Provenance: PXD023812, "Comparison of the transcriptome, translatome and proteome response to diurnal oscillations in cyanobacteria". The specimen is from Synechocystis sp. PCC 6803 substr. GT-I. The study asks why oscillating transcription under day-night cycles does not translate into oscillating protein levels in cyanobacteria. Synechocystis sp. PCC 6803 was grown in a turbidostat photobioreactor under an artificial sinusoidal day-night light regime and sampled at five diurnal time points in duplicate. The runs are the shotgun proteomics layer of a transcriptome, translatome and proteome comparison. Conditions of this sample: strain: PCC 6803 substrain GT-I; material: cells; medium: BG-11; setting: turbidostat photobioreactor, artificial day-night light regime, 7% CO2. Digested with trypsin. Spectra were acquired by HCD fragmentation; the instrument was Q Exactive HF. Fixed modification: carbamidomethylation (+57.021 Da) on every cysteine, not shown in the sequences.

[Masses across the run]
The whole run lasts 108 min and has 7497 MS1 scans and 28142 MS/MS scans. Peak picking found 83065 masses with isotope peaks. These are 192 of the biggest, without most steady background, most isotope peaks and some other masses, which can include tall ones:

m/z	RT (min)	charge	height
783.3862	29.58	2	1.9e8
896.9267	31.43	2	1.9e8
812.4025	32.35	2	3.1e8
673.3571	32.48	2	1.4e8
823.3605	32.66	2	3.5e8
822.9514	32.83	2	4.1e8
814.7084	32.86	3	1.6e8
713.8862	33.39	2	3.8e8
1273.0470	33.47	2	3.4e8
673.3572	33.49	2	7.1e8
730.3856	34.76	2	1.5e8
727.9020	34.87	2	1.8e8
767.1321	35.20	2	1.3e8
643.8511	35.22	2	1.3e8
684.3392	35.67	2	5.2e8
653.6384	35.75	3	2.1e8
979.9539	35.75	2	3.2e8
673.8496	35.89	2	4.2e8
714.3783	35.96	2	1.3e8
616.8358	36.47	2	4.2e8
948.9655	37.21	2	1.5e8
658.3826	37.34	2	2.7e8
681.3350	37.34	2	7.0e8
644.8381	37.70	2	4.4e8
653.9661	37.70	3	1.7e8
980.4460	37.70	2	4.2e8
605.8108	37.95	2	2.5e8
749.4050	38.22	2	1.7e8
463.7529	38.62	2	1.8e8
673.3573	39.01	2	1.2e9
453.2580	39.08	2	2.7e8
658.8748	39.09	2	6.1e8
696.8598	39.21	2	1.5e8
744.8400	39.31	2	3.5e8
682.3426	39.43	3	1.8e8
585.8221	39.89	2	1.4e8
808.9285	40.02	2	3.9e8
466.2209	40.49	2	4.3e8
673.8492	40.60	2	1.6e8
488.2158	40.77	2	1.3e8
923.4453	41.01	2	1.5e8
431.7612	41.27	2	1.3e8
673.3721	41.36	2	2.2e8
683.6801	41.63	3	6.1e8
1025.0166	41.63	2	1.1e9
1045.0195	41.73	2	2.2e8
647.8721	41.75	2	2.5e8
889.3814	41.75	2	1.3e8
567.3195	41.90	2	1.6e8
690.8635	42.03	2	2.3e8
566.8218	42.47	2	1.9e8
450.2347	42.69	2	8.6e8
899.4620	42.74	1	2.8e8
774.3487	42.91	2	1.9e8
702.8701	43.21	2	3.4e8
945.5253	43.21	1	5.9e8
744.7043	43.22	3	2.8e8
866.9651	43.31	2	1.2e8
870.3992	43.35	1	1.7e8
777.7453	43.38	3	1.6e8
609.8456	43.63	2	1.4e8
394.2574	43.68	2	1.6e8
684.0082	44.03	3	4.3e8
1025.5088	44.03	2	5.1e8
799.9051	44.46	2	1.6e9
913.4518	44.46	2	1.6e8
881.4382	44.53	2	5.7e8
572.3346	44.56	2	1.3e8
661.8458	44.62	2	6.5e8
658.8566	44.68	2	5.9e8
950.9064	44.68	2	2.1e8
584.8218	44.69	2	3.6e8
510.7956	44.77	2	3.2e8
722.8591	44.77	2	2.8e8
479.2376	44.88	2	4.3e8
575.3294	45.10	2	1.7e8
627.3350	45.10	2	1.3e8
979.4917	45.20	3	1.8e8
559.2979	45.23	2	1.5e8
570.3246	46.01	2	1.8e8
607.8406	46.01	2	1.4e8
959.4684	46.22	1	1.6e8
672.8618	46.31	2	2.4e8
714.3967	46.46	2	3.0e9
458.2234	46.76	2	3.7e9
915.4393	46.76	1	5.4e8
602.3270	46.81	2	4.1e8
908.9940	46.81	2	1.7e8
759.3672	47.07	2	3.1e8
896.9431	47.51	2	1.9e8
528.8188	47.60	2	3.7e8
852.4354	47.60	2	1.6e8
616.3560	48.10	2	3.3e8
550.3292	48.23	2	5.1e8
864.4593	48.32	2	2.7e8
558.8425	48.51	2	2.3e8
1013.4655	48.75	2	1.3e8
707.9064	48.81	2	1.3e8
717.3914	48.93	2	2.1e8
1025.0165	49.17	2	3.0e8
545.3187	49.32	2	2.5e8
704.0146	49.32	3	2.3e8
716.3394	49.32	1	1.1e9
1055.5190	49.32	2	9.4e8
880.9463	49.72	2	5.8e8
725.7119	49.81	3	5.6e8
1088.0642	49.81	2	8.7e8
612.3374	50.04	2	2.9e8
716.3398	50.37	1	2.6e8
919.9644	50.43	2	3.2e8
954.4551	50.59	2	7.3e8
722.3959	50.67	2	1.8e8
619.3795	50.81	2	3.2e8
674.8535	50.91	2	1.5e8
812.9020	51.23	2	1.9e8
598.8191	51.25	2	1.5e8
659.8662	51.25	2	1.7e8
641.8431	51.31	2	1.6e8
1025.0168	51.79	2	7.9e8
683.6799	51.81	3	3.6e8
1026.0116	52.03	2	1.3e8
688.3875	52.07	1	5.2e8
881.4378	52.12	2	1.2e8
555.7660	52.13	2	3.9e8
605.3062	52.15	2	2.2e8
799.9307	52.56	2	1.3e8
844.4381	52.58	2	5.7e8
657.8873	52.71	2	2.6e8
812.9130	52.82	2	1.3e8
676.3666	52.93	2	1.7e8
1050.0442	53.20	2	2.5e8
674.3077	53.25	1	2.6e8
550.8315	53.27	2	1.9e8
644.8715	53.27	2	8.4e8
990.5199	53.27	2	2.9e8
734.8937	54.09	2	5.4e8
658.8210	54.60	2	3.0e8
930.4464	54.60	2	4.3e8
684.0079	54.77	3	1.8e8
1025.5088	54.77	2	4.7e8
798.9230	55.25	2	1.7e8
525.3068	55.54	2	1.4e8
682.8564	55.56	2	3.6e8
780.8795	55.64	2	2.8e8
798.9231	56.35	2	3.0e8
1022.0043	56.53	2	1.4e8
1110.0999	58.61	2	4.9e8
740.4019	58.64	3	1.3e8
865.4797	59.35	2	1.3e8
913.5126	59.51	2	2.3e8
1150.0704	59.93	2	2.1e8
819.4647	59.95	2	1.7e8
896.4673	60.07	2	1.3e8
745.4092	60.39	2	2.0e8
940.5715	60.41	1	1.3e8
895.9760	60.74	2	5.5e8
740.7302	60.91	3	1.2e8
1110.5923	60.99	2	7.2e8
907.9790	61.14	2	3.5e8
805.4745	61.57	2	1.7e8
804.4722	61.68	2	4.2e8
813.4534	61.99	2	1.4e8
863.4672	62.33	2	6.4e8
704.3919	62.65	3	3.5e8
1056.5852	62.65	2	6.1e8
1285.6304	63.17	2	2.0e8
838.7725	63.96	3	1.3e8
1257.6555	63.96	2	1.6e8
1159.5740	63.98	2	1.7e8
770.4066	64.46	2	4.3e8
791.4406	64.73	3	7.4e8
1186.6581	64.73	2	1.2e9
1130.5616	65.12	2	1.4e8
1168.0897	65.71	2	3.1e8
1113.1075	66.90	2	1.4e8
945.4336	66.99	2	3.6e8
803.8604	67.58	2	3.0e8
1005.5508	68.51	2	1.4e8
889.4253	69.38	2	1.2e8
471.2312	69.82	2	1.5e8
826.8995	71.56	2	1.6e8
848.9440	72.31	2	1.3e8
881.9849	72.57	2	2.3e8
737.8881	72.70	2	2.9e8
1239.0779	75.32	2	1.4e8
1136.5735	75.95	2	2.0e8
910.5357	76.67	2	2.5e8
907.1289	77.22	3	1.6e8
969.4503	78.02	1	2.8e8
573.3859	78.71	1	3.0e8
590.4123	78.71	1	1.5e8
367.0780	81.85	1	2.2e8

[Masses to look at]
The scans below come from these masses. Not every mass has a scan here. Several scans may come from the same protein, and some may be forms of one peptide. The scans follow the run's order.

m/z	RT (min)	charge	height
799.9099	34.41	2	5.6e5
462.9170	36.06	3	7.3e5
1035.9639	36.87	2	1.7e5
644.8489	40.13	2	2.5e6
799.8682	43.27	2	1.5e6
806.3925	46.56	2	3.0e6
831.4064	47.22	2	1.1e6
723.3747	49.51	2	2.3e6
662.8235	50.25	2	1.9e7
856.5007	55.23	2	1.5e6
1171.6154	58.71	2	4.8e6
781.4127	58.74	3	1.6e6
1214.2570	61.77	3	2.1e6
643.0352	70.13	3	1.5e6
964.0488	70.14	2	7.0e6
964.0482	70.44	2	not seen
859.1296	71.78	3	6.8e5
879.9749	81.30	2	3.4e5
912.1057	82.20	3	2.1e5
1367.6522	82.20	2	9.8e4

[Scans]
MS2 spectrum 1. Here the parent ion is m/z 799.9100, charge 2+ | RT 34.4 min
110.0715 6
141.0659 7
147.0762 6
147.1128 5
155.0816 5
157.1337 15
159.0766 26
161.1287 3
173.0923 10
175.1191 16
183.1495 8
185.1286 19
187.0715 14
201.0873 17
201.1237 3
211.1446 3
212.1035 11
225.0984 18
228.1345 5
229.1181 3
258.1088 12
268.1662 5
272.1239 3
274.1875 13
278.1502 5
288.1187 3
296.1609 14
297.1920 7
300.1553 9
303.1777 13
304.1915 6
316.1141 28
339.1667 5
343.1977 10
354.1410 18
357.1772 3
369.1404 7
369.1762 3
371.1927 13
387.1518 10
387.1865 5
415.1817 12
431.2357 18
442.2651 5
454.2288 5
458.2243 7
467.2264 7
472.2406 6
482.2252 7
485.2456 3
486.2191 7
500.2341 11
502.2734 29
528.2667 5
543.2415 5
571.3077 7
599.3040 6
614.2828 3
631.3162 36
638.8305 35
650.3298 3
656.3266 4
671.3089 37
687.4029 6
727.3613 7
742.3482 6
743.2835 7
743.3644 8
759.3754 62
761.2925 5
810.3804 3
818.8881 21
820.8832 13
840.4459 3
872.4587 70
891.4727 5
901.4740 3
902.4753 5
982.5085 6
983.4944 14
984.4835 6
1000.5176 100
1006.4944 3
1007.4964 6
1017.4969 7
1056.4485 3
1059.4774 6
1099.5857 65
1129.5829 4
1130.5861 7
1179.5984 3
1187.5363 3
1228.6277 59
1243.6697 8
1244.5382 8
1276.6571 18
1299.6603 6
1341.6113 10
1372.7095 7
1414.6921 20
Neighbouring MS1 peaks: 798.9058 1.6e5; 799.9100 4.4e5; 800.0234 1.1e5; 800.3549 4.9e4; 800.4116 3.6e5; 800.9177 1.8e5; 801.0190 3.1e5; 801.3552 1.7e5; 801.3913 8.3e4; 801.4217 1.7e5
Plausible peptides:
  LAN[Deamidated]AEVQLQEAQQR [firm, 99%]
Source protein: Slr1276 protein (slr1276, P74188)
Fragment annotation:
- 157.1337: a2+
- 159.0766: internal AN[Deamidated]-CO
- 173.0923: internal AE-CO
- 175.1191: y1+
- 185.1286: b2+
- 187.0715: internal AN[Deamidated]
- 201.0873: internal AE
- 201.1237: internal EV-CO
- 228.1345: internal VQ
- 229.1181: internal EV
- 258.1088: internal QE
- 300.1553: b3+
- 303.1777: y2+
- 316.1141: internal N[Deamidated]AE
- 339.1667: internal EVQ-H2O
- 343.1977: a4+
- 357.1772: internal EVQ
- 371.1927: b4+
- 387.1518: internal AN[Deamidated]AE
- 415.1817: internal N[Deamidated]AEV
- 431.2357: y3+
- 472.2406: a5+
- 482.2252: b5-H2O+
- 485.2456: y4-NH3+
- 500.2341: b5+
- 502.2734: y4+
- 571.3077: a6+
- 599.3040: b6+
- 631.3162: y5+
- 650.3298: y11++
- 727.3613: b7+
- 742.3482: y6-NH3+
- 743.3644: y13++
- 759.3754: y6+
- 840.4459: b8+
- 872.4587: y7+
- 982.5085: y8-H2O+
- 983.4944: y8-NH3+
- 1000.5176: y8+
- 1099.5857: y9+
- 1228.6277: y10+
- 1299.6603: y11+
- 1414.6921: y12+

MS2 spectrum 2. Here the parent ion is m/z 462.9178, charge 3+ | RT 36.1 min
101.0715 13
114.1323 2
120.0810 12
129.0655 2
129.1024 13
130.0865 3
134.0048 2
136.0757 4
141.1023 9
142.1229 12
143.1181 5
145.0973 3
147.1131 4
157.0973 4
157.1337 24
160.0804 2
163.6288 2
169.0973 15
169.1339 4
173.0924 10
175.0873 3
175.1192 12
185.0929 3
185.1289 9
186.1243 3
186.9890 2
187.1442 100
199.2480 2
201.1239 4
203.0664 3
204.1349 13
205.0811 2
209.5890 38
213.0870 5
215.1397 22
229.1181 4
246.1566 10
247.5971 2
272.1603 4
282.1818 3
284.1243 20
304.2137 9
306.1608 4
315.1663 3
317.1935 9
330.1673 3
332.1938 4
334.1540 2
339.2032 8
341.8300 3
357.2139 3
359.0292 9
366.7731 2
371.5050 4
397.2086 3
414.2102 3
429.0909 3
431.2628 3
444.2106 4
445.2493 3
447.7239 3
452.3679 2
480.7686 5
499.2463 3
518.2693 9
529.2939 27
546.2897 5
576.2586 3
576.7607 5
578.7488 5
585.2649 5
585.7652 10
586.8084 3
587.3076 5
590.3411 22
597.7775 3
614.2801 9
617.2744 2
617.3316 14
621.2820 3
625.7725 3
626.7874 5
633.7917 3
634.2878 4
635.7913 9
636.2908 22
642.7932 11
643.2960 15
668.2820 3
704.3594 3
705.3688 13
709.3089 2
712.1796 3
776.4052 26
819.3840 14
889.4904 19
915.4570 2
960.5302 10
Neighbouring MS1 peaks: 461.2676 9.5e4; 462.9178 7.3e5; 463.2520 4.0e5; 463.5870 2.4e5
Plausible peptides:
  TLDPALADTRWK [firm, 99%]
Source protein: IMP dehydrogenase subunit (guaB, P73853)
Fragment annotation:
- 129.1024: y1-H2O+
- 130.0865: y1-NH3+
- 147.1131: y1+
- 187.1442: a2+
- 215.1397: b2+
- 282.1818: internal PAL
- 284.1243: internal DPA
- 330.1673: b3+
- 397.2086: internal LDPA
- 445.2493: y7++
- 480.7686: y8++
- 529.2939: y9++
- 586.8084: y10++
- 587.3076: y10++ iso1
- 590.3411: y4+
- 705.3688: y5+
- 776.4052: y6+
- 889.4904: y7+
- 960.5302: y8+

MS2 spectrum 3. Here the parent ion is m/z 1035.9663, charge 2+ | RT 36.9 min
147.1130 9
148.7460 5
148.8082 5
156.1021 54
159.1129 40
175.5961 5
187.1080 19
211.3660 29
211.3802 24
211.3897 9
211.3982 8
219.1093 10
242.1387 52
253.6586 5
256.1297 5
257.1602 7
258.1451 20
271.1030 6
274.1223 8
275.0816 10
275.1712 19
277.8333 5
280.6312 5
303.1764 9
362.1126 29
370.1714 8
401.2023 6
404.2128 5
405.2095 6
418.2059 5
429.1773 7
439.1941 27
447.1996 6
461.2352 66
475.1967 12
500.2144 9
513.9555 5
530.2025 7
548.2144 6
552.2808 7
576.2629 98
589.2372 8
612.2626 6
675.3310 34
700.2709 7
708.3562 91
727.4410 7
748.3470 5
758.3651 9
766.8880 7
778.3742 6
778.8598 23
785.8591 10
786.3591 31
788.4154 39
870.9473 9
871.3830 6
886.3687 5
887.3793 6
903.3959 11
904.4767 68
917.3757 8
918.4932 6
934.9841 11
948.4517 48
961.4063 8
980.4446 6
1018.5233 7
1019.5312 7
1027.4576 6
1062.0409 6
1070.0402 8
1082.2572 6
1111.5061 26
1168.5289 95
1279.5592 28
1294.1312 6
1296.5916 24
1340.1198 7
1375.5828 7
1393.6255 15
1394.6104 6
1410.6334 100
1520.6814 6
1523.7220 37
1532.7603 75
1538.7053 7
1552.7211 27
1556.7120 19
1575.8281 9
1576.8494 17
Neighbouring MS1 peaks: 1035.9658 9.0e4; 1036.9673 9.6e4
Plausible peptides:
  SVSGGCINQGYCLVDGEQK [firm, 99%]
Source protein: Probable ketoamine kinase slr1563 (slr1563, P74594)
Fragment annotation:
- 147.1130: y1+
- 159.1129: a2+
- 187.1080: b2+
- 256.1297: b3-H2O+
- 257.1602: y2-H2O+
- 258.1451: y2-NH3+
- 274.1223: internal CI
- 275.0816: internal GGC
- 275.1712: y2+
- 362.1126: internal SGGC
- 370.1714: b5-H2O+
- 404.2128: y3+
- 461.2352: y4+
- 530.2025: b6-H2O+
- 548.2144: b6+
- 576.2629: y5+
- 675.3310: y6+
- 788.4154: y7+
- 886.3687: b9-NH3+
- 903.3959: b9+
- 948.4517: y8+
- 1027.4576: prec-NH3++
- 1111.5061: y9+
- 1168.5289: y10+
- 1279.5592: y11-NH3+
- 1296.5916: y11+
- 1410.6334: y12+
- 1523.7220: y13+

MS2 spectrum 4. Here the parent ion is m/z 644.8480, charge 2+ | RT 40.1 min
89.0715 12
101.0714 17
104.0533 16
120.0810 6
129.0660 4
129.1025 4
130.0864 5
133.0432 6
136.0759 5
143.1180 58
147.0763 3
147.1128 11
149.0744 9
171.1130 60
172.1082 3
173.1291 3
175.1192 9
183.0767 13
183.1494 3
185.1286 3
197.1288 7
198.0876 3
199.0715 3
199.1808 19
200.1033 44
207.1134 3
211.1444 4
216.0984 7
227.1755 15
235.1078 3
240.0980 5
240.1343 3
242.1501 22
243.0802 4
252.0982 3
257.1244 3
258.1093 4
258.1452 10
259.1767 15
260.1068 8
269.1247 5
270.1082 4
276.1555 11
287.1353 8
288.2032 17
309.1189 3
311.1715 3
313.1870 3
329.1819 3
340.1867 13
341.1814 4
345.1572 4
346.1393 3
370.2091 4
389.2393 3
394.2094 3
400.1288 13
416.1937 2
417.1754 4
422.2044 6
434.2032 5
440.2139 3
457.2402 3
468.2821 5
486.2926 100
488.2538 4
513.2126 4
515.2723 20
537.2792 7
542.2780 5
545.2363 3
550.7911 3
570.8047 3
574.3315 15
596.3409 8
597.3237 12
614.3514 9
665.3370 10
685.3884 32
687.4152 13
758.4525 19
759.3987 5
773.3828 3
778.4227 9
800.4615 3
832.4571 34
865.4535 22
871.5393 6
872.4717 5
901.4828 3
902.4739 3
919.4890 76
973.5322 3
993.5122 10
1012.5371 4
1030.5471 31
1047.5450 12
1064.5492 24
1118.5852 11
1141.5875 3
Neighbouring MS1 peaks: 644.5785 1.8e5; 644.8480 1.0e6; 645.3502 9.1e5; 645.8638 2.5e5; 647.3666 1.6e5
Plausible peptides:
  GLAQSFAQPLEK [firm, 99%]
Source protein: histidine kinase (sll1296, P73172)
Fragment annotation:
- 101.0714: Q immonium
- 120.0810: F immonium
- 129.1025: y1-H2O+
- 130.0864: y1-NH3+
- 143.1180: a2+
- 147.1128: y1+
- 171.1130: b2+
- 172.1082: internal AQ-CO
- 183.1494: internal PL-CO
- 185.1286: internal LA
- 198.0876: internal QS-H2O
- 200.1033: internal AQ
- 207.1134: internal SF-CO
- 211.1444: internal PL
- 216.0984: internal QS
- 235.1078: internal SF
- 242.1501: b3+
- 258.1452: y2-H2O+
- 269.1247: internal AQS-H2O
- 276.1555: y2+
- 287.1353: internal AQS
- 313.1870: internal LAQ
- 340.1867: internal PLE
- 370.2091: b4+
- 389.2393: y3+
- 434.2032: internal AQSF
- 440.2139: b5-NH3+
- 457.2402: b5+
- 468.2821: y4-H2O+
- 486.2926: y4+
- 515.2723: y9-H2O++
- 550.7911: y10-H2O++
- 596.3409: y5-H2O+
- 597.3237: y5-NH3+
- 614.3514: y5+
- 685.3884: y6+
- 832.4571: y7+
- 901.4828: y8-H2O+
- 919.4890: y8+
- 1047.5450: y9+
- 1118.5852: y10+

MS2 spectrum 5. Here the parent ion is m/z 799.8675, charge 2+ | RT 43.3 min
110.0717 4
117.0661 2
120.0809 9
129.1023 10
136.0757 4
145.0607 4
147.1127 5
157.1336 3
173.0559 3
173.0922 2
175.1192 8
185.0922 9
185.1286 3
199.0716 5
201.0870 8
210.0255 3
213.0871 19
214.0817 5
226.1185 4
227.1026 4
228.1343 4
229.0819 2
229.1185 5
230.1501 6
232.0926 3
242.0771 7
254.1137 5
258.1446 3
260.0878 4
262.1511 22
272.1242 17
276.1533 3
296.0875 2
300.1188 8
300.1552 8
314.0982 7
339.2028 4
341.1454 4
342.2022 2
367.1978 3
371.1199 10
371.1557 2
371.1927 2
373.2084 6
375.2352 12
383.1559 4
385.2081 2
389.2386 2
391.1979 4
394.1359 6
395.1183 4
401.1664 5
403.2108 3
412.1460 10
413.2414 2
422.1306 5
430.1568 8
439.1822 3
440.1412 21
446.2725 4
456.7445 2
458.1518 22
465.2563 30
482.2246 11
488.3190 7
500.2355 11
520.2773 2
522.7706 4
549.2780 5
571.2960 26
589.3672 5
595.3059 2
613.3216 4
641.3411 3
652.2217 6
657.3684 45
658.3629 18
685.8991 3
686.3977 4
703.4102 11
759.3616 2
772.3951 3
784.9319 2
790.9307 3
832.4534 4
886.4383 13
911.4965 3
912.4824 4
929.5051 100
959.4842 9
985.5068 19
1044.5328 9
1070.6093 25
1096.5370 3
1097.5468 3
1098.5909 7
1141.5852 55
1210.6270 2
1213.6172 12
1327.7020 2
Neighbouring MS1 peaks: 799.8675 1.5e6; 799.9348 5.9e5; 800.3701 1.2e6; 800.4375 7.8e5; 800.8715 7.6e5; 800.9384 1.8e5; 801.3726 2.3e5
Plausible peptides:
  [Gln->pyro-Glu]-QSDGSPDPENTLISR [firm, 99%]
Source protein: Sll1532 protein (sll1532, P74351)
Fragment annotation:
- 117.0661: internal GS-CO
- 145.0607: internal GS
- 173.0559: internal DG
- 175.1192: y1+
- 185.0922: internal SP
- 199.0716: b2+
- 213.0871: internal PD
- 227.1026: internal PE
- 242.0771: internal SDG-H2O
- 260.0878: internal SDG
- 262.1511: y2+
- 296.0875: b3-H2O+
- 300.1188: internal SPD
- 314.0982: b3+
- 341.1454: internal PEN
- 371.1199: b4+
- 375.2352: y3+
- 430.1568: a5+
- 439.1822: internal PDPE
- 440.1412: b5-H2O+
- 456.7445: y8-NH3++
- 458.1518: b5+
- 465.2563: y8++
- 488.3190: y4+
- 522.7706: y9++
- 571.2960: y10++
- 589.3672: y5+
- 652.2217: b7-H2O+
- 703.4102: y6+
- 832.4534: y7+
- 911.4965: y8-H2O+
- 912.4824: y8-NH3+
- 929.5051: y8+
- 1044.5328: y9+
- 1141.5852: y10+
Likely also present: EAALDIVNDPNGITR, charge 2, m/z 799.41; its peaks: b2+ 201.0870, b3+ 272.1242, b4+ 385.2081, y4+ 446.2725, b5+ 500.2355, b6+ 613.3216, y6+ 657.3684, y7+ 772.3951, y8+ 886.4383, y9+ 985.5068, y10+ 1098.5909, y11+ 1213.6172

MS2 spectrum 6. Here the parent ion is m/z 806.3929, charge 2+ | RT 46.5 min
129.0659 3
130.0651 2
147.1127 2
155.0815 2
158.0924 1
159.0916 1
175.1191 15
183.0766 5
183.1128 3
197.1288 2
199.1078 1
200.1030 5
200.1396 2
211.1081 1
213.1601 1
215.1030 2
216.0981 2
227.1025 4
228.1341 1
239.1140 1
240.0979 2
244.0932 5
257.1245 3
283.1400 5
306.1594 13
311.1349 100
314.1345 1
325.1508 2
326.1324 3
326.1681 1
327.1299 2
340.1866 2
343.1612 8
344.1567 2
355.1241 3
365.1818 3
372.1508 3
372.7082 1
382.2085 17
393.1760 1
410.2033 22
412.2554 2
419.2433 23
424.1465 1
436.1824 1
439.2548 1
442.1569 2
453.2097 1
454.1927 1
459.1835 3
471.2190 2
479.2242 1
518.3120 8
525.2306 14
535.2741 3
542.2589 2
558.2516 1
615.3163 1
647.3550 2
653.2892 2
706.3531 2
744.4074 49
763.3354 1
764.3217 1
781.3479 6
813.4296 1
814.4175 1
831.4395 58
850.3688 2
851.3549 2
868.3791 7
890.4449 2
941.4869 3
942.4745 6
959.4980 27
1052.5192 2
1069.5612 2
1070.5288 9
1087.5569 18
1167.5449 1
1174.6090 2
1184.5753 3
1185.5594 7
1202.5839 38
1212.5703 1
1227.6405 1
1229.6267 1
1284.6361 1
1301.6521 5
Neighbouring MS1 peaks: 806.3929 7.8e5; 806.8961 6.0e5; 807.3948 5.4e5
Plausible peptides:
  [Gln->pyro-Glu]-QAQVDQQSPEVLMR [firm, 99%]
Source protein: Slr1276 protein (slr1276, P74188)
Fragment annotation:
- 155.0815: a2+
- 158.0924: y1-NH3+
- 175.1191: y1+
- 183.0766: b2+
- 199.1078: internal PE-CO
- 200.1030: internal AQ
- 200.1396: internal QV-CO
- 213.1601: internal VL
- 215.1030: internal VD
- 216.0981: internal QS
- 227.1025: internal PE
- 228.1341: internal QV
- 244.0932: internal DQ
- 257.1245: internal QQ
- 283.1400: a3+
- 306.1594: y2+
- 311.1349: b3+
- 314.1345: internal SPE
- 343.1612: internal QVD
- 344.1567: internal QQS
- 372.1508: internal DQQ
- 382.2085: a4+
- 393.1760: b4-NH3+
- 410.2033: b4+
- 419.2433: y3+
- 439.2548: internal PEVL
- 459.1835: internal DQQS
- 471.2190: internal QVDQ
- 518.3120: y4+
- 525.2306: b5+
- 535.2741: y9-H2O++
- 647.3550: y5+
- 653.2892: b6+
- 706.3531: y12-H2O++
- 744.4074: y6+
- 763.3354: b7-H2O+
- 764.3217: b7-NH3+
- 781.3479: b7+
- 813.4296: y7-H2O+
- 814.4175: y7-NH3+
- 831.4395: y7+
- 850.3688: b8-H2O+
- 851.3549: b8-NH3+
- 868.3791: b8+
- 941.4869: y8-H2O+
- 942.4745: y8-NH3+
- 959.4980: y8+
- 1070.5288: y9-NH3+
- 1087.5569: y9+
- 1184.5753: y10-H2O+
- 1185.5594: y10-NH3+
- 1202.5839: y10+
- 1284.6361: y11-NH3+
- 1301.6521: y11+

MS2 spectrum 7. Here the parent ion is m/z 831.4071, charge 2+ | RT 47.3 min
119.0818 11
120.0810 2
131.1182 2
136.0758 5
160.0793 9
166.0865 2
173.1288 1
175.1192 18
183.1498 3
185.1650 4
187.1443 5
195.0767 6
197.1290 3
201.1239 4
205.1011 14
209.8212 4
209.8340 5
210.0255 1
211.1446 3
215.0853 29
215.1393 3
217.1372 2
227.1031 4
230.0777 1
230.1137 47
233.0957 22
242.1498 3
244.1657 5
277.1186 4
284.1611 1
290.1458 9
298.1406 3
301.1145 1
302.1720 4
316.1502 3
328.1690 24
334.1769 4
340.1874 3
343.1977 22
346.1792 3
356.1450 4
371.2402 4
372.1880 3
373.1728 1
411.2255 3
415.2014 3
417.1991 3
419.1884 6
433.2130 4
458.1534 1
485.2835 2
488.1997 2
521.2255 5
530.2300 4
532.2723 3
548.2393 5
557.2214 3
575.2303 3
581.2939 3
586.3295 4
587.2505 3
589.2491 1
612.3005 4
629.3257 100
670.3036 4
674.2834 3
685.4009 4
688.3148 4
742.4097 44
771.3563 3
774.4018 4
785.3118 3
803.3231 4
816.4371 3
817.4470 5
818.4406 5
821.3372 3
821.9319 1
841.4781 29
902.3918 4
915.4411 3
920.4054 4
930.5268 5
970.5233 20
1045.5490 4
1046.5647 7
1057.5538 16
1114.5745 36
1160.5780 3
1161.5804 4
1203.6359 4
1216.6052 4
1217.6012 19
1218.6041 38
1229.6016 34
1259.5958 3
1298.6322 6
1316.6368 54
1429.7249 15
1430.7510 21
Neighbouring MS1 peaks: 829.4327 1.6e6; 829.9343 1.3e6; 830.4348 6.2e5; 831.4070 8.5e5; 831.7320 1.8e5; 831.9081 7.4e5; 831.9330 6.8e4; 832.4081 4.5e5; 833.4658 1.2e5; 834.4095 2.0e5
Plausible peptides:
  MTLSDGSEVLPIEDR [firm, 99%]
Source protein: Sll1272 protein (sll1272, P73542)
Fragment annotation:
- 173.1288: internal LS-CO
- 175.1192: y1+
- 183.1498: internal LP-CO
- 187.1443: internal TL-CO
- 197.1290: internal TL-H2O
- 201.1239: internal LS
- 205.1011: a2+
- 211.1446: internal LP
- 215.0853: b2-H2O+
- 215.1393: internal TL
- 233.0957: b2+
- 284.1611: internal TLS-H2O
- 290.1458: y2+
- 298.1406: internal LSD-H2O
- 302.1720: internal TLS
- 316.1502: internal LSD
- 328.1690: b3-H2O+
- 340.1874: internal PIE
- 346.1792: b3+
- 373.1728: internal LSDG
- 415.2014: b4-H2O+
- 417.1991: internal TLSD
- 419.1884: y3+
- 433.2130: b4+
- 530.2300: b5-H2O+
- 532.2723: y4+
- 548.2393: b5+
- 587.2505: b6-H2O+
- 612.3005: y5-NH3+
- 629.3257: y5+
- 674.2834: b7-H2O+
- 742.4097: y6+
- 803.3231: b8-H2O+
- 821.3372: b8+
- 841.4781: y7+
- 902.3918: b9-H2O+
- 920.4054: b9+
- 970.5233: y8+
- 1057.5538: y9+
- 1114.5745: y10+
- 1229.6016: y11+
- 1298.6322: y12-H2O+
- 1316.6368: y12+
- 1429.7249: y13+

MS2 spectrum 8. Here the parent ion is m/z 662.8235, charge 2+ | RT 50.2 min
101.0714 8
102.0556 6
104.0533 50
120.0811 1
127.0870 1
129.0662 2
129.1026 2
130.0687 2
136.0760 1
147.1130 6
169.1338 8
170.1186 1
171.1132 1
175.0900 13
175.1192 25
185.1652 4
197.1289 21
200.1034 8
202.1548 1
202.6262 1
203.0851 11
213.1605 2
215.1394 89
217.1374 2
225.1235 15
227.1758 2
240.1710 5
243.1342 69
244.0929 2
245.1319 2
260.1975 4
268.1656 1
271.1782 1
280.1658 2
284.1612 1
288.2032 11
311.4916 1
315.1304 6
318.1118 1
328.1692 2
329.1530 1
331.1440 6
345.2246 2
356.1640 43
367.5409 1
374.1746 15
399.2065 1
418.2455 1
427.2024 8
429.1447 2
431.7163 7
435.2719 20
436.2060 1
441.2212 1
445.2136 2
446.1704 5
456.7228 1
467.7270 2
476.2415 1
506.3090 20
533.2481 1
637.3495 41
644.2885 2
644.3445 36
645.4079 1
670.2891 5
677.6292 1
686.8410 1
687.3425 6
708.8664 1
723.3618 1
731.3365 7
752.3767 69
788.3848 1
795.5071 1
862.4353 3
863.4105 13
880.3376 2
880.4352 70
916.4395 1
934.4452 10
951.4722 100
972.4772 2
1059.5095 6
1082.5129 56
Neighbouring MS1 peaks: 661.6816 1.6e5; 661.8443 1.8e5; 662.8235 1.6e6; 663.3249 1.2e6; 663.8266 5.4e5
Plausible peptides:
  ELMAQDMAFIR [firm, 99%]
Source protein: GDP-mannose 4,6-dehydratase (rfbD, P72586)
Fragment annotation:
- 101.0714: Q immonium
- 102.0556: a1+
- 104.0533: M immonium
- 120.0811: F immonium
- 175.0900: internal MA-CO
- 175.1192: y1+
- 200.1034: internal AQ
- 203.0851: internal MA
- 215.1394: a2+
- 217.1374: internal LM-CO
- 225.1235: b2-H2O+
- 243.1342: b2+
- 244.0929: internal QD
- 245.1319: internal LM
- 271.1782: y2-NH3+
- 288.2032: y2+
- 315.1304: internal AQD
- 318.1118: internal DMA
- 331.1440: internal MAQ
- 356.1640: b3-H2O+
- 374.1746: b3+
- 418.2455: y3-NH3+
- 427.2024: b4-H2O+
- 431.7163: y7-H2O++
- 435.2719: y3+
- 445.2136: b4+
- 446.1704: internal MAQD
- 467.7270: y8-NH3++
- 476.2415: y8++
- 506.3090: y4+
- 533.2481: y9-NH3++
- 637.3495: y5+
- 670.2891: b6-H2O+
- 752.3767: y6+
- 863.4105: y7-NH3+
- 880.4352: y7+
- 934.4452: y8-NH3+
- 951.4722: y8+
- 1082.5129: y9+

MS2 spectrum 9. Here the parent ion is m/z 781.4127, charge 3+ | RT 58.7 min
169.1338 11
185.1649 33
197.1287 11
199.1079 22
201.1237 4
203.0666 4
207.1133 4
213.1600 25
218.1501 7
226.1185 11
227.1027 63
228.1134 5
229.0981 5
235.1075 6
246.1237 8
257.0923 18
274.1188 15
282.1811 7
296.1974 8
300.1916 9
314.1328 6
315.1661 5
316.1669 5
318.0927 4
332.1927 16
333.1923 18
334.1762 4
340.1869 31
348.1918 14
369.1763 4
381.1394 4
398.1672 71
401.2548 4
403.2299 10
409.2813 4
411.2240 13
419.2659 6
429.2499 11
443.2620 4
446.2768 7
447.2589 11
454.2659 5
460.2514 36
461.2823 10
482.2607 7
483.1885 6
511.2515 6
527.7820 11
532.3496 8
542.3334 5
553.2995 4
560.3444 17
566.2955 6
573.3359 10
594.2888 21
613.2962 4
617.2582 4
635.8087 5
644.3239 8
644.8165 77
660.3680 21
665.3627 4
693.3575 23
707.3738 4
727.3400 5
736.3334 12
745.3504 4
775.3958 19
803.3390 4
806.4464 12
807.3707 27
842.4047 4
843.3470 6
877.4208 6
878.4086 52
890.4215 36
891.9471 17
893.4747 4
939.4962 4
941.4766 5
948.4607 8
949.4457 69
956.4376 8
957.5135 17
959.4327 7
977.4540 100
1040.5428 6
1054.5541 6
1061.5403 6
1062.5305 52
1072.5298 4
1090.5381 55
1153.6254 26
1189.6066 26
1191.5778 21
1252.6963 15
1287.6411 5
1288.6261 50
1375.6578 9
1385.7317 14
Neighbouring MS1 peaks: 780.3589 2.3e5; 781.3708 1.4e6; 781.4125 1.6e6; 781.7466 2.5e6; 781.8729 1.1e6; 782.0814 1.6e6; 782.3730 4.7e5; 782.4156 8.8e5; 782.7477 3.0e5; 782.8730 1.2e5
Plausible peptides:
  LVSFLPQGDPVVISDDSLGANAK [firm, 99%]
Source protein: Slr1276 protein (slr1276, P74188)
Fragment annotation:
- 185.1649: a2+
- 201.1237: y2-NH3+
- 213.1600: b2+
- 218.1501: y2+
- 282.1811: b3-H2O+
- 296.1974: internal PVV
- 300.1916: b3+
- 315.1661: y3-NH3+
- 316.1669: internal VSF-H2O
- 318.0927: internal SDD
- 332.1927: y3+
- 334.1762: internal VSF
- 348.1918: internal SFL
- 369.1763: internal GDPV
- 398.1672: internal PQGD
- 403.2299: y4+
- 409.2813: internal PVVI
- 411.2240: internal DPVV
- 419.2659: a4+
- 429.2499: b4-H2O+
- 447.2589: b4+
- 460.2514: y5+
- 532.3496: a5+
- 542.3334: b5-H2O+
- 560.3444: b5+
- 573.3359: y6+
- 594.2888: internal PQGDPV
- 660.3680: y7+
- 775.3958: y8+
- 890.4215: y9+
- 891.9471: y18++
- 939.4962: b9-H2O+
- 957.5135: b9+
- 977.4540: y10+
- 1054.5541: b10+
- 1072.5298: y11-H2O+
- 1090.5381: y11+
- 1153.6254: b11+
- 1189.6066: y12+
- 1252.6963: b12+
- 1385.7317: y14+

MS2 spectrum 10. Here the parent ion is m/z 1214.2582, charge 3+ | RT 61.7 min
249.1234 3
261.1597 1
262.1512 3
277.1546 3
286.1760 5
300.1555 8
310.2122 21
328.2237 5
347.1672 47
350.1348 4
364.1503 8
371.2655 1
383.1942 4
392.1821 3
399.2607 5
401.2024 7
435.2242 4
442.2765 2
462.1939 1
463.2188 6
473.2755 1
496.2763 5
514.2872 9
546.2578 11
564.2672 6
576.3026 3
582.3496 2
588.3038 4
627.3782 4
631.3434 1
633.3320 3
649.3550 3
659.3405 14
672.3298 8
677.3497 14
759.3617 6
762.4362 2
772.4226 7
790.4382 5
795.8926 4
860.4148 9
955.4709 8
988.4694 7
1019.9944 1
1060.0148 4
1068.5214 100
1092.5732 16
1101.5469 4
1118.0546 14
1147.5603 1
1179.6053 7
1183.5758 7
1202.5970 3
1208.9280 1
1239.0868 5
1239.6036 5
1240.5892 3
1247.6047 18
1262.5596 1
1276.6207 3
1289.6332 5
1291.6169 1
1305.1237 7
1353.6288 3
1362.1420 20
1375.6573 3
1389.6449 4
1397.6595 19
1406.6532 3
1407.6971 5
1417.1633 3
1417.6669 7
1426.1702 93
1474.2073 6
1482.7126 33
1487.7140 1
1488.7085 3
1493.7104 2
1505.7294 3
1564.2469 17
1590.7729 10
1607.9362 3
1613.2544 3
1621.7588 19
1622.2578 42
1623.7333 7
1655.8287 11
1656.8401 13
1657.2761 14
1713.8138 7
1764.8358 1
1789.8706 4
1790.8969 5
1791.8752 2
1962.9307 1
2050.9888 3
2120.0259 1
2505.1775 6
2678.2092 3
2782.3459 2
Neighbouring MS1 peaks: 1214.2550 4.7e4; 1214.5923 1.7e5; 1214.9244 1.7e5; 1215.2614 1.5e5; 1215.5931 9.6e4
Plausible peptides:
  LTLADYLGANDQMVPERYPGFSTLQTSPLDGDR [firm, 99%]
Source protein: Sll1532 protein (sll1532, P74351)
Fragment annotation:
- 277.1546: internal YL
- 286.1760: internal TLA
- 300.1555: internal LAD
- 310.2122: b3-H2O+
- 328.2237: b3+
- 347.1672: y3+
- 350.1348: internal ADY
- 371.2655: a4+
- 383.1942: internal PLDG
- 392.1821: internal DYL
- 399.2607: b4+
- 401.2024: internal TLAD
- 462.1939: y4+
- 463.2188: internal LADY
- 496.2763: b5-H2O+
- 514.2872: b5+
- 649.3550: a6+
- 659.3405: b6-H2O+
- 672.3298: y6+
- 677.3497: b6+
- 759.3617: y7+
- 762.4362: a7+
- 772.4226: b7-H2O+
- 790.4382: b7+
- 795.8926: y15++
- 860.4148: y8+
- 955.4709: y17++
- 988.4694: y9+
- 1019.9944: y18++
- 1060.0148: y19-NH3++
- 1068.5214: y19++
- 1101.5469: y10+
- 1118.0546: y20++
- 1147.5603: b11+
- 1183.5758: y21++
- 1202.5970: y11+
- 1239.0868: y22-NH3++
- 1247.6047: y22++
- 1289.6332: y12+
- 1305.1237: y23++
- 1353.6288: y24-NH3++
- 1362.1420: y24++
- 1389.6449: b13-NH3+
- 1397.6595: y25++
- 1406.6532: b13+
- 1417.1633: y26-H2O++
- 1417.6669: y26-NH3++
- 1426.1702: y26++
- 1474.2073: y27-NH3++
- 1482.7126: y27++
- 1487.7140: b14-H2O+
- 1488.7085: b14-NH3+
- 1493.7104: y14+
- 1505.7294: b14+
- 1564.2469: y28++
- 1590.7729: y15+
- 1613.2544: y29-NH3++
- 1621.7588: y29++
- 1622.2578: y29++ iso1
- 1657.2761: y30++
- 1713.8138: y31++
- 2050.9888: b18+

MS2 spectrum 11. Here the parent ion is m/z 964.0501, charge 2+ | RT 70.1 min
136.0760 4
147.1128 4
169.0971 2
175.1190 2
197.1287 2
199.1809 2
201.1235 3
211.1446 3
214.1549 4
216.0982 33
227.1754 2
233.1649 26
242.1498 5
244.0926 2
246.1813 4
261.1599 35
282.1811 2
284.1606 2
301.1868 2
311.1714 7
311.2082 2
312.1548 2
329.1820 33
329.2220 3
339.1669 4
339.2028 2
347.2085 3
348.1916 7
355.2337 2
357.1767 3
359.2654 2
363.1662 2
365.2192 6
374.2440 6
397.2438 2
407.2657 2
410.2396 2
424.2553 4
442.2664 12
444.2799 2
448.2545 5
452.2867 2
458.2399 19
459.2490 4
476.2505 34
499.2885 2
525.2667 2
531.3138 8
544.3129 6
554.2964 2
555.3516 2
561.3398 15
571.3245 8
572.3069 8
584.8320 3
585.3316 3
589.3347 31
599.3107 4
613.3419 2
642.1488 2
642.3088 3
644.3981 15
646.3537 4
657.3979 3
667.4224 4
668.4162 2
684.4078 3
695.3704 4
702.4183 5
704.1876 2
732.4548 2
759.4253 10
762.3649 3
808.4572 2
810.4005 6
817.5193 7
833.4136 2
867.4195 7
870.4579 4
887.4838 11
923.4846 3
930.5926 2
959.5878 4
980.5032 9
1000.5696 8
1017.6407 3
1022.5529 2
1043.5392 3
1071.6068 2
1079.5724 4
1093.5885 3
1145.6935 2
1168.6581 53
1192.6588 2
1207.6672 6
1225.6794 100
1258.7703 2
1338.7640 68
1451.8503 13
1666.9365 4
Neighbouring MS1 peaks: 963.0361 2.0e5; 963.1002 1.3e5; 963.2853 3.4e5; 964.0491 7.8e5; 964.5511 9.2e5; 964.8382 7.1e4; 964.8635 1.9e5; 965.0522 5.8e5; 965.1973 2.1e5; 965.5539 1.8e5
Plausible peptides:
  FISQIIGPAIQDLGDIVK [firm, 99%]
Source protein: Sll1272 protein (sll1272, P73542)
Fragment annotation:
- 147.1128: y1+
- 169.0971: internal PA
- 199.1809: internal II-CO
- 201.1235: internal IS
- 214.1549: internal QI-CO
- 216.0982: internal SQ
- 227.1754: internal II
- 233.1649: a2+
- 242.1498: internal QI
- 244.0926: internal QD
- 246.1813: y2+
- 261.1599: b2+
- 282.1811: internal PAI
- 311.1714: internal ISQ-H2O
- 329.1820: internal ISQ
- 339.2028: internal IGPA
- 348.1916: b3+
- 355.2337: internal QII
- 357.1767: internal IQD
- 359.2654: y3+
- 410.2396: internal PAIQ
- 442.2664: internal ISQI
- 448.2545: a4+
- 458.2399: b4-H2O+
- 476.2505: b4+
- 525.2667: internal PAIQD
- 531.3138: y5+
- 561.3398: a5+
- 571.3245: b5-H2O+
- 572.3069: b5-NH3+
- 584.8320: y11++
- 585.3316: y11++ iso1
- 589.3347: b5+
- 613.3419: y12++
- 644.3981: y6+
- 684.4078: b6-H2O+
- 702.4183: b6+
- 870.4579: y8-NH3+
- 887.4838: y8+
- 1000.5696: y9+
- 1071.6068: y10+
- 1207.6672: y12-H2O+
- 1225.6794: y12+
- 1338.7640: y13+
- 1451.8503: y14+
- 1666.9365: y16+

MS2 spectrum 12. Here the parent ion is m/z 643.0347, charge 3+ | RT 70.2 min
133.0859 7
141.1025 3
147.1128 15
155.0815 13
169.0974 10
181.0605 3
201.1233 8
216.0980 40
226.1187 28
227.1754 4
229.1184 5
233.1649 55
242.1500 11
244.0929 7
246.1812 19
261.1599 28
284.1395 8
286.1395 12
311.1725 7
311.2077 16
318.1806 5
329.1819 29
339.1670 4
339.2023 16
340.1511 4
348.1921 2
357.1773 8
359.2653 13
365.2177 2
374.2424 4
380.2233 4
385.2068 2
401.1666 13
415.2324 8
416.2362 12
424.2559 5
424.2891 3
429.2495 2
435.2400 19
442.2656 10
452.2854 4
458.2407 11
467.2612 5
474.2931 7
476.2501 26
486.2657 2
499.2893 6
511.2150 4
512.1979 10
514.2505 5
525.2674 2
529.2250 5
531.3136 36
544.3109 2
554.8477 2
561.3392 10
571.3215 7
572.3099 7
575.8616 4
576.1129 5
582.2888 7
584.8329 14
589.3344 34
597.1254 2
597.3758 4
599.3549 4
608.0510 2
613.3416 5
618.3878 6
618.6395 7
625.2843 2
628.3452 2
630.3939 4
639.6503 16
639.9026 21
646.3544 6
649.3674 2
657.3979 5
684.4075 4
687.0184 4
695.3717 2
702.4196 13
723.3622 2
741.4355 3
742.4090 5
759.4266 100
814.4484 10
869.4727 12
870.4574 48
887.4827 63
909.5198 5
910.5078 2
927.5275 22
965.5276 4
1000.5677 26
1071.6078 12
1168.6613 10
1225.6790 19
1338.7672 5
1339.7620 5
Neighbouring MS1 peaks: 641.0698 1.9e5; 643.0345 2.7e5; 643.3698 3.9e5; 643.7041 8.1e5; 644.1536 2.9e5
The same neutral mass as scan 11, at another charge and at about the same time. Recurring here: scan 11's y5+, y8+, y9+, y10+, y11++, y12+, y12++ and y13+.
Plausible peptides:
  FISQIIGPAIQDLGDIVK [firm, 99%]
Source protein: Sll1272 protein (sll1272, P73542)
Fragment annotation:
- 141.1025: internal PA-CO
- 147.1128: y1+
- 155.0815: internal GP
- 169.0974: internal PA
- 201.1233: internal IS
- 216.0980: internal SQ
- 226.1187: internal GPA
- 227.1754: internal II
- 229.1184: internal DL
- 233.1649: a2+
- 242.1500: internal QI
- 244.0929: internal QD
- 246.1812: y2+
- 261.1599: b2+
- 286.1395: internal DLG
- 311.1725: internal ISQ-H2O
- 329.1819: internal ISQ
- 339.2023: internal IGPA
- 348.1921: b3+
- 357.1773: internal IQD
- 359.2653: y3+
- 385.2068: internal GDIV
- 401.1666: internal DLGD
- 435.2400: y8-H2O++
- 442.2656: internal ISQI
- 458.2407: b4-H2O+
- 474.2931: y4+
- 476.2501: b4+
- 525.2674: internal PAIQD
- 531.3136: y5+
- 561.3392: a5+
- 571.3215: b5-H2O+
- 572.3099: b5-NH3+
- 584.8329: y11++
- 589.3344: b5+
- 613.3416: y12++
- 684.4075: b6-H2O+
- 702.4196: b6+
- 741.4355: b7-H2O+
- 742.4090: b7-NH3+
- 869.4727: y8-H2O+
- 870.4574: y8-NH3+
- 887.4827: y8+
- 909.5198: b9-H2O+
- 910.5078: b9-NH3+
- 927.5275: b9+
- 1000.5677: y9+
- 1071.6078: y10+
- 1225.6790: y12+
- 1338.7672: y13+
- 1339.7620: y13+ iso1

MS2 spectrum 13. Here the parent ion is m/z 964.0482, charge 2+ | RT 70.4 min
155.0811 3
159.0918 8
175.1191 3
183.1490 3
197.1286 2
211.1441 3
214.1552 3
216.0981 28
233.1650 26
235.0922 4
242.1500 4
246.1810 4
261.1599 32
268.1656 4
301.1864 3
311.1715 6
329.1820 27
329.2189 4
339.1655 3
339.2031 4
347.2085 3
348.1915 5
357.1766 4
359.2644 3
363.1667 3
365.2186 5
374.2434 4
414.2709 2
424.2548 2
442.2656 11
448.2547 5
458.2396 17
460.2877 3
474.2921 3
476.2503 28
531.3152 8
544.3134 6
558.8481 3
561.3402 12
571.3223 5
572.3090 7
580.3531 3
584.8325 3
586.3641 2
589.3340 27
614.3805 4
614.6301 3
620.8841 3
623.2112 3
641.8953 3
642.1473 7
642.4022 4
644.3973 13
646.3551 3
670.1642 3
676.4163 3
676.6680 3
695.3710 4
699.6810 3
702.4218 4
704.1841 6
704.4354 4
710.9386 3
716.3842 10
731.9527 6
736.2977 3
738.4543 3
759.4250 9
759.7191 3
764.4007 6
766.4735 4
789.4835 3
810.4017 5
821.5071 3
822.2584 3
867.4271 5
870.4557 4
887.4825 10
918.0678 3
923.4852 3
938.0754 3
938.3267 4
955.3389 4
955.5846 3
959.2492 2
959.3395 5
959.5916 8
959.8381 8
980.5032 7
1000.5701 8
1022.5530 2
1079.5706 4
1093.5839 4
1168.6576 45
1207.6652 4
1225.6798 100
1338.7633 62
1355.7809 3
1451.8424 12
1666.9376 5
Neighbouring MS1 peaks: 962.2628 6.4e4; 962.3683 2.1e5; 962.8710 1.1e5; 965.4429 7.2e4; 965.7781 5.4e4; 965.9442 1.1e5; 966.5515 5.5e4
Same neutral mass as scan 12, in a different charge state and at about the same time. Recurring here: scan 12's y3+, y4+, y5+, y8+, y9+, y11++, y12+ and y13+.
Plausible peptides:
  FISQIIGPAIQDLGDIVK [firm, 99%]
Source protein: Sll1272 protein (sll1272, P73542)
Fragment annotation:
- 155.0811: internal GP
- 214.1552: internal QI-CO
- 216.0981: internal SQ
- 233.1650: a2+
- 242.1500: internal QI
- 246.1810: y2+
- 261.1599: b2+
- 268.1656: internal IGP
- 311.1715: internal ISQ-H2O
- 329.1820: internal ISQ
- 339.2031: internal IGPA
- 348.1915: b3+
- 357.1766: internal IQD
- 359.2644: y3+
- 442.2656: internal ISQI
- 448.2547: a4+
- 458.2396: b4-H2O+
- 474.2921: y4+
- 476.2503: b4+
- 531.3152: y5+
- 561.3402: a5+
- 571.3223: b5-H2O+
- 572.3090: b5-NH3+
- 584.8325: y11++
- 589.3340: b5+
- 644.3973: y6+
- 702.4218: b6+
- 870.4557: y8-NH3+
- 887.4825: y8+
- 1000.5701: y9+
- 1207.6652: y12-H2O+
- 1225.6798: y12+
- 1338.7633: y13+
- 1451.8424: y14+
- 1666.9376: y16+

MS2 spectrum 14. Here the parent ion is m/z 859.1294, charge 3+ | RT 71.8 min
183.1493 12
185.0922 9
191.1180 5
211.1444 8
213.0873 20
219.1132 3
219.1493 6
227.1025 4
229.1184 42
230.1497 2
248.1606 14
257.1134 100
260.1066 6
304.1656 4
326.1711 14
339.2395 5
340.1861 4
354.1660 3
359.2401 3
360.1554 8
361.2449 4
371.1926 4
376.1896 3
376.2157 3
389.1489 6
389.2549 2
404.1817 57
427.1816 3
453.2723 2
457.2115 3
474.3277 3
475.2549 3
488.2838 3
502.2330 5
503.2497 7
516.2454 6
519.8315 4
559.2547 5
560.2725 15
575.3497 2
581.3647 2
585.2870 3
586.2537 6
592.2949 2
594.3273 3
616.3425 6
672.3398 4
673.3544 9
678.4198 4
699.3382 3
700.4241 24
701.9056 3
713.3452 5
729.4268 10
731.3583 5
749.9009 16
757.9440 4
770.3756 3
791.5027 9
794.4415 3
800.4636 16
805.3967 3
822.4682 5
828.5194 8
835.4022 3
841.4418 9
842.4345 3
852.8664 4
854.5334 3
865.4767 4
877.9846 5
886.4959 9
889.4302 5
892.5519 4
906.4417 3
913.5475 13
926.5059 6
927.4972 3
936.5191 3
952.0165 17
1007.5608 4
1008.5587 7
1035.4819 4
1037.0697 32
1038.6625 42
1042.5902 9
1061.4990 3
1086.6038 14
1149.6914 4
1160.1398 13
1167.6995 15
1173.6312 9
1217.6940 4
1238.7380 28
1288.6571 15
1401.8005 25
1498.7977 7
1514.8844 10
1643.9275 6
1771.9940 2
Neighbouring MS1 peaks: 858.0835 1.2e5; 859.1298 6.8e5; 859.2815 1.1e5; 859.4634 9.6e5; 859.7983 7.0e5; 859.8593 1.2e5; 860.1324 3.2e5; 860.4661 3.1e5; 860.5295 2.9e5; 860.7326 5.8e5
Plausible peptides:
  [Delta:H(2)C(2)]-TEFVGLMQELYAEPIKPELITK [good, 85%]
Source protein: IMP dehydrogenase subunit (guaB, P73853)
Fragment annotation:
- 183.1493: internal PI-CO
- 211.1444: internal PI
- 227.1025: internal EP
- 229.1184: a2+
- 230.1497: y2-H2O+
- 248.1606: y2+
- 257.1134: b2+
- 260.1066: internal MQ
- 304.1656: internal FVG
- 339.2395: internal PIK
- 340.1861: internal EPI
- 361.2449: y3+
- 371.1926: internal QEL
- 376.1896: a3+
- 389.1489: internal MQE
- 404.1817: b3+
- 453.2723: internal PELI
- 474.3277: y4+
- 475.2549: a4+
- 502.2330: internal LMQE
- 503.2497: b4+
- 519.8315: y9++
- 560.2725: b5+
- 575.3497: y10-H2O++
- 673.3544: b6+
- 678.4198: internal PIKPEL
- 700.4241: y6+
- 757.9440: y13++
- 822.4682: y14++
- 828.5194: y7+
- 877.9846: y15-NH3++
- 886.4959: y15++
- 952.0165: y16++
- 1008.5587: y17++
- 1037.0697: y18++
- 1038.6625: y9+
- 1061.4990: b9+
- 1086.6038: y19++
- 1149.6914: y10-H2O+
- 1160.1398: y20++
- 1167.6995: y10+
- 1238.7380: y11+
- 1401.8005: y12+
- 1514.8844: y13+
- 1643.9275: y14+
- 1771.9940: y15+

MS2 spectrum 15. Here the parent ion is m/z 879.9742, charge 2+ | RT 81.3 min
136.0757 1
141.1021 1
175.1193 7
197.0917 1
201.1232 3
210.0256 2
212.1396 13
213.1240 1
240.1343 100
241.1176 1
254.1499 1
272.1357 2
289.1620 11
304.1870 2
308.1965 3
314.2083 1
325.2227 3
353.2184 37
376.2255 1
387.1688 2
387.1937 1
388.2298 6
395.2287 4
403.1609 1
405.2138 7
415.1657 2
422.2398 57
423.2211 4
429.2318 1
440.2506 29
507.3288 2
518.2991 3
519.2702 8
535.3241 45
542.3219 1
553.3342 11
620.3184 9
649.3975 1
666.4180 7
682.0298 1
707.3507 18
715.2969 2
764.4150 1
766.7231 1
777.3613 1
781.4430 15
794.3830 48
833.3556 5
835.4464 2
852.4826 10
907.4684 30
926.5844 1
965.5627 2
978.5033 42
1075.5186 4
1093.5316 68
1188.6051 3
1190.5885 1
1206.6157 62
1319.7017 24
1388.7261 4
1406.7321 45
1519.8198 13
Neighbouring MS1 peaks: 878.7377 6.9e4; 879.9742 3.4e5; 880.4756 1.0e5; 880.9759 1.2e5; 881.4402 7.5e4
Plausible peptides: no confident match

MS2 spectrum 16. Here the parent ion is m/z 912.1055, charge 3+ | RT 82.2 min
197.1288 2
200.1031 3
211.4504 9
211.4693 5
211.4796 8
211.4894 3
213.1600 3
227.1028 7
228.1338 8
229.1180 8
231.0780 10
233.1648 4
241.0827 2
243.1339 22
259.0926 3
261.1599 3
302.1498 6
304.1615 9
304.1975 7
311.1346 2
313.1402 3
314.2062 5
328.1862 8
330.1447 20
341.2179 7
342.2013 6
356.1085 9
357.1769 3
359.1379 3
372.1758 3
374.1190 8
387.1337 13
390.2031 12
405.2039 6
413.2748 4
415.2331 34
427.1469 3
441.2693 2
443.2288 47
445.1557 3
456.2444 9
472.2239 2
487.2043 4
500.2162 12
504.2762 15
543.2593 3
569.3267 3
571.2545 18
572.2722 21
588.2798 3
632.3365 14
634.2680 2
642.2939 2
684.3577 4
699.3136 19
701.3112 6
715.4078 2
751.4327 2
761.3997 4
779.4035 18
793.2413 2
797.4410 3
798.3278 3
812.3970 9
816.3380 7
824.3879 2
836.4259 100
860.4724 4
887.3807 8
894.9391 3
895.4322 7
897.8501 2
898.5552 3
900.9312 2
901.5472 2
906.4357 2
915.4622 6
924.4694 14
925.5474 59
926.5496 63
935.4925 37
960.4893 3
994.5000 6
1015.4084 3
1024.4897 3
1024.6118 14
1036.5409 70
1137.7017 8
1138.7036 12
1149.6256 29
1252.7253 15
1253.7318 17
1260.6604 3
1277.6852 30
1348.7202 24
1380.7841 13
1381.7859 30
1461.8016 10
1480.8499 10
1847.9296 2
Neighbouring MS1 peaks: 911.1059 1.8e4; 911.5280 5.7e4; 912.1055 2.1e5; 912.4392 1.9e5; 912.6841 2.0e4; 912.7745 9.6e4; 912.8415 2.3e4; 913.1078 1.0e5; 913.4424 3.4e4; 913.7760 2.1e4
Plausible peptides:
  [Gln->pyro-Glu]-QAFLEEDAPECLAQLTVGFQSLER [firm, 99%]
Source protein: histidine kinase (sll1296, P73172)
Fragment annotation:
- 200.1031: internal AQ
- 227.1028: internal PE
- 233.1648: internal FL-CO
- 241.0827: internal EE-H2O
- 243.1339: internal LE
- 259.0926: internal EE
- 261.1599: internal FL
- 302.1498: a3+
- 304.1615: y2+
- 314.2062: internal LTV
- 330.1447: b3+
- 356.1085: internal EED-H2O
- 372.1758: internal LEE
- 374.1190: internal EED
- 387.1337: internal PEC
- 390.2031: y6++
- 415.2331: a4+
- 443.2288: b4+
- 445.1557: internal EEDA
- 487.2043: internal LEED
- 500.2162: internal PECL
- 504.2762: y4+
- 571.2545: internal PECLA
- 572.2722: b5+
- 632.3365: y5+
- 699.3136: internal PECLAQ
- 701.3112: b6+
- 761.3997: y6-H2O+
- 779.4035: y6+
- 798.3278: b7-H2O+
- 816.3380: b7+
- 836.4259: y7+
- 887.3807: b8+
- 906.4357: prec-NH3+++
- 915.4622: y16-H2O++
- 924.4694: y16++
- 935.4925: y8+
- 1036.5409: y9+
- 1149.6256: y10+
- 1260.6604: y11-NH3+
- 1277.6852: y11+
- 1348.7202: y12+
- 1461.8016: y13+
- 1847.9296: y16+

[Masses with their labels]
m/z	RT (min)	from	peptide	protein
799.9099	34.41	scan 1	LAN[Deamidated]AEVQLQEAQQR	Slr1276 protein (P74188)
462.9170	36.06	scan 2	TLDPALADTRWK	guaB
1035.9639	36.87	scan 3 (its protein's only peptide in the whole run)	SVSGGCINQGYCLVDGEQK	slr1563 (rests on one peptide)
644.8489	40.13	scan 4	GLAQSFAQPLEK	histidine kinase (P73172)
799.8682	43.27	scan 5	[Gln->pyro-Glu]-QSDGSPDPENTLISR	Sll1532 protein (P74351)
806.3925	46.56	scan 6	[Gln->pyro-Glu]-QAQVDQQSPEVLMR	Slr1276 protein (P74188)
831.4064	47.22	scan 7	MTLSDGSEVLPIEDR	Sll1272 protein (P73542)
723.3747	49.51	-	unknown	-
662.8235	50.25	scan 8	ELMAQDMAFIR	rfbD
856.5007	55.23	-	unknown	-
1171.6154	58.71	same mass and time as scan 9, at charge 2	LVSFLPQGDPVVISDDSLGANAK	Slr1276 protein (P74188)
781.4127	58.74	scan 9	LVSFLPQGDPVVISDDSLGANAK	Slr1276 protein (P74188)
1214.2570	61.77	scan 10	LTLADYLGANDQMVPERYPGFSTLQTSPLDGDR	Sll1532 protein (P74351)
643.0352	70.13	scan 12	FISQIIGPAIQDLGDIVK	Sll1272 protein (P73542)
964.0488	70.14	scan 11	FISQIIGPAIQDLGDIVK	Sll1272 protein (P73542)
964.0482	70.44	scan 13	FISQIIGPAIQDLGDIVK	Sll1272 protein (P73542)
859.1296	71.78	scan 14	[Delta:H(2)C(2)]-TEFVGLMQELYAEPIKPELITK	guaB
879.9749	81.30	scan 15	unknown	-
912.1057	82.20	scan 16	[Gln->pyro-Glu]-QAFLEEDAPECLAQLTVGFQSLER	histidine kinase (P73172)
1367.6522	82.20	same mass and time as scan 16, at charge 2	[Gln->pyro-Glu]-QAFLEEDAPECLAQLTVGFQSLER	histidine kinase (P73172)

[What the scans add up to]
- Scans 1, 6 and 9: 3 peptides of Slr1276 protein (slr1276, P74188). These scans cover residues 76-89, 91-104 and 136-158 of its 275 residues.
- Scans 2 and 14: 2 peptides of IMP dehydrogenase subunit (guaB, P73853). These scans cover residues 28-39 and 100-121 of its 387 residues.
- Scans 4 and 16: 2 peptides of histidine kinase (sll1296, P73172). These scans cover residues 16-39 and 466-477 of its 924 residues.
- Scans 5 and 10: 2 peptides of Sll1532 protein (sll1532, P74351). These scans cover residues 76-90 and 111-143 of its 211 residues.
- Scans 7, 11, 12 and 13: 2 peptides of Sll1272 protein (sll1272, P73542). These scans cover residues 31-48 and 234-248 of its 256 residues.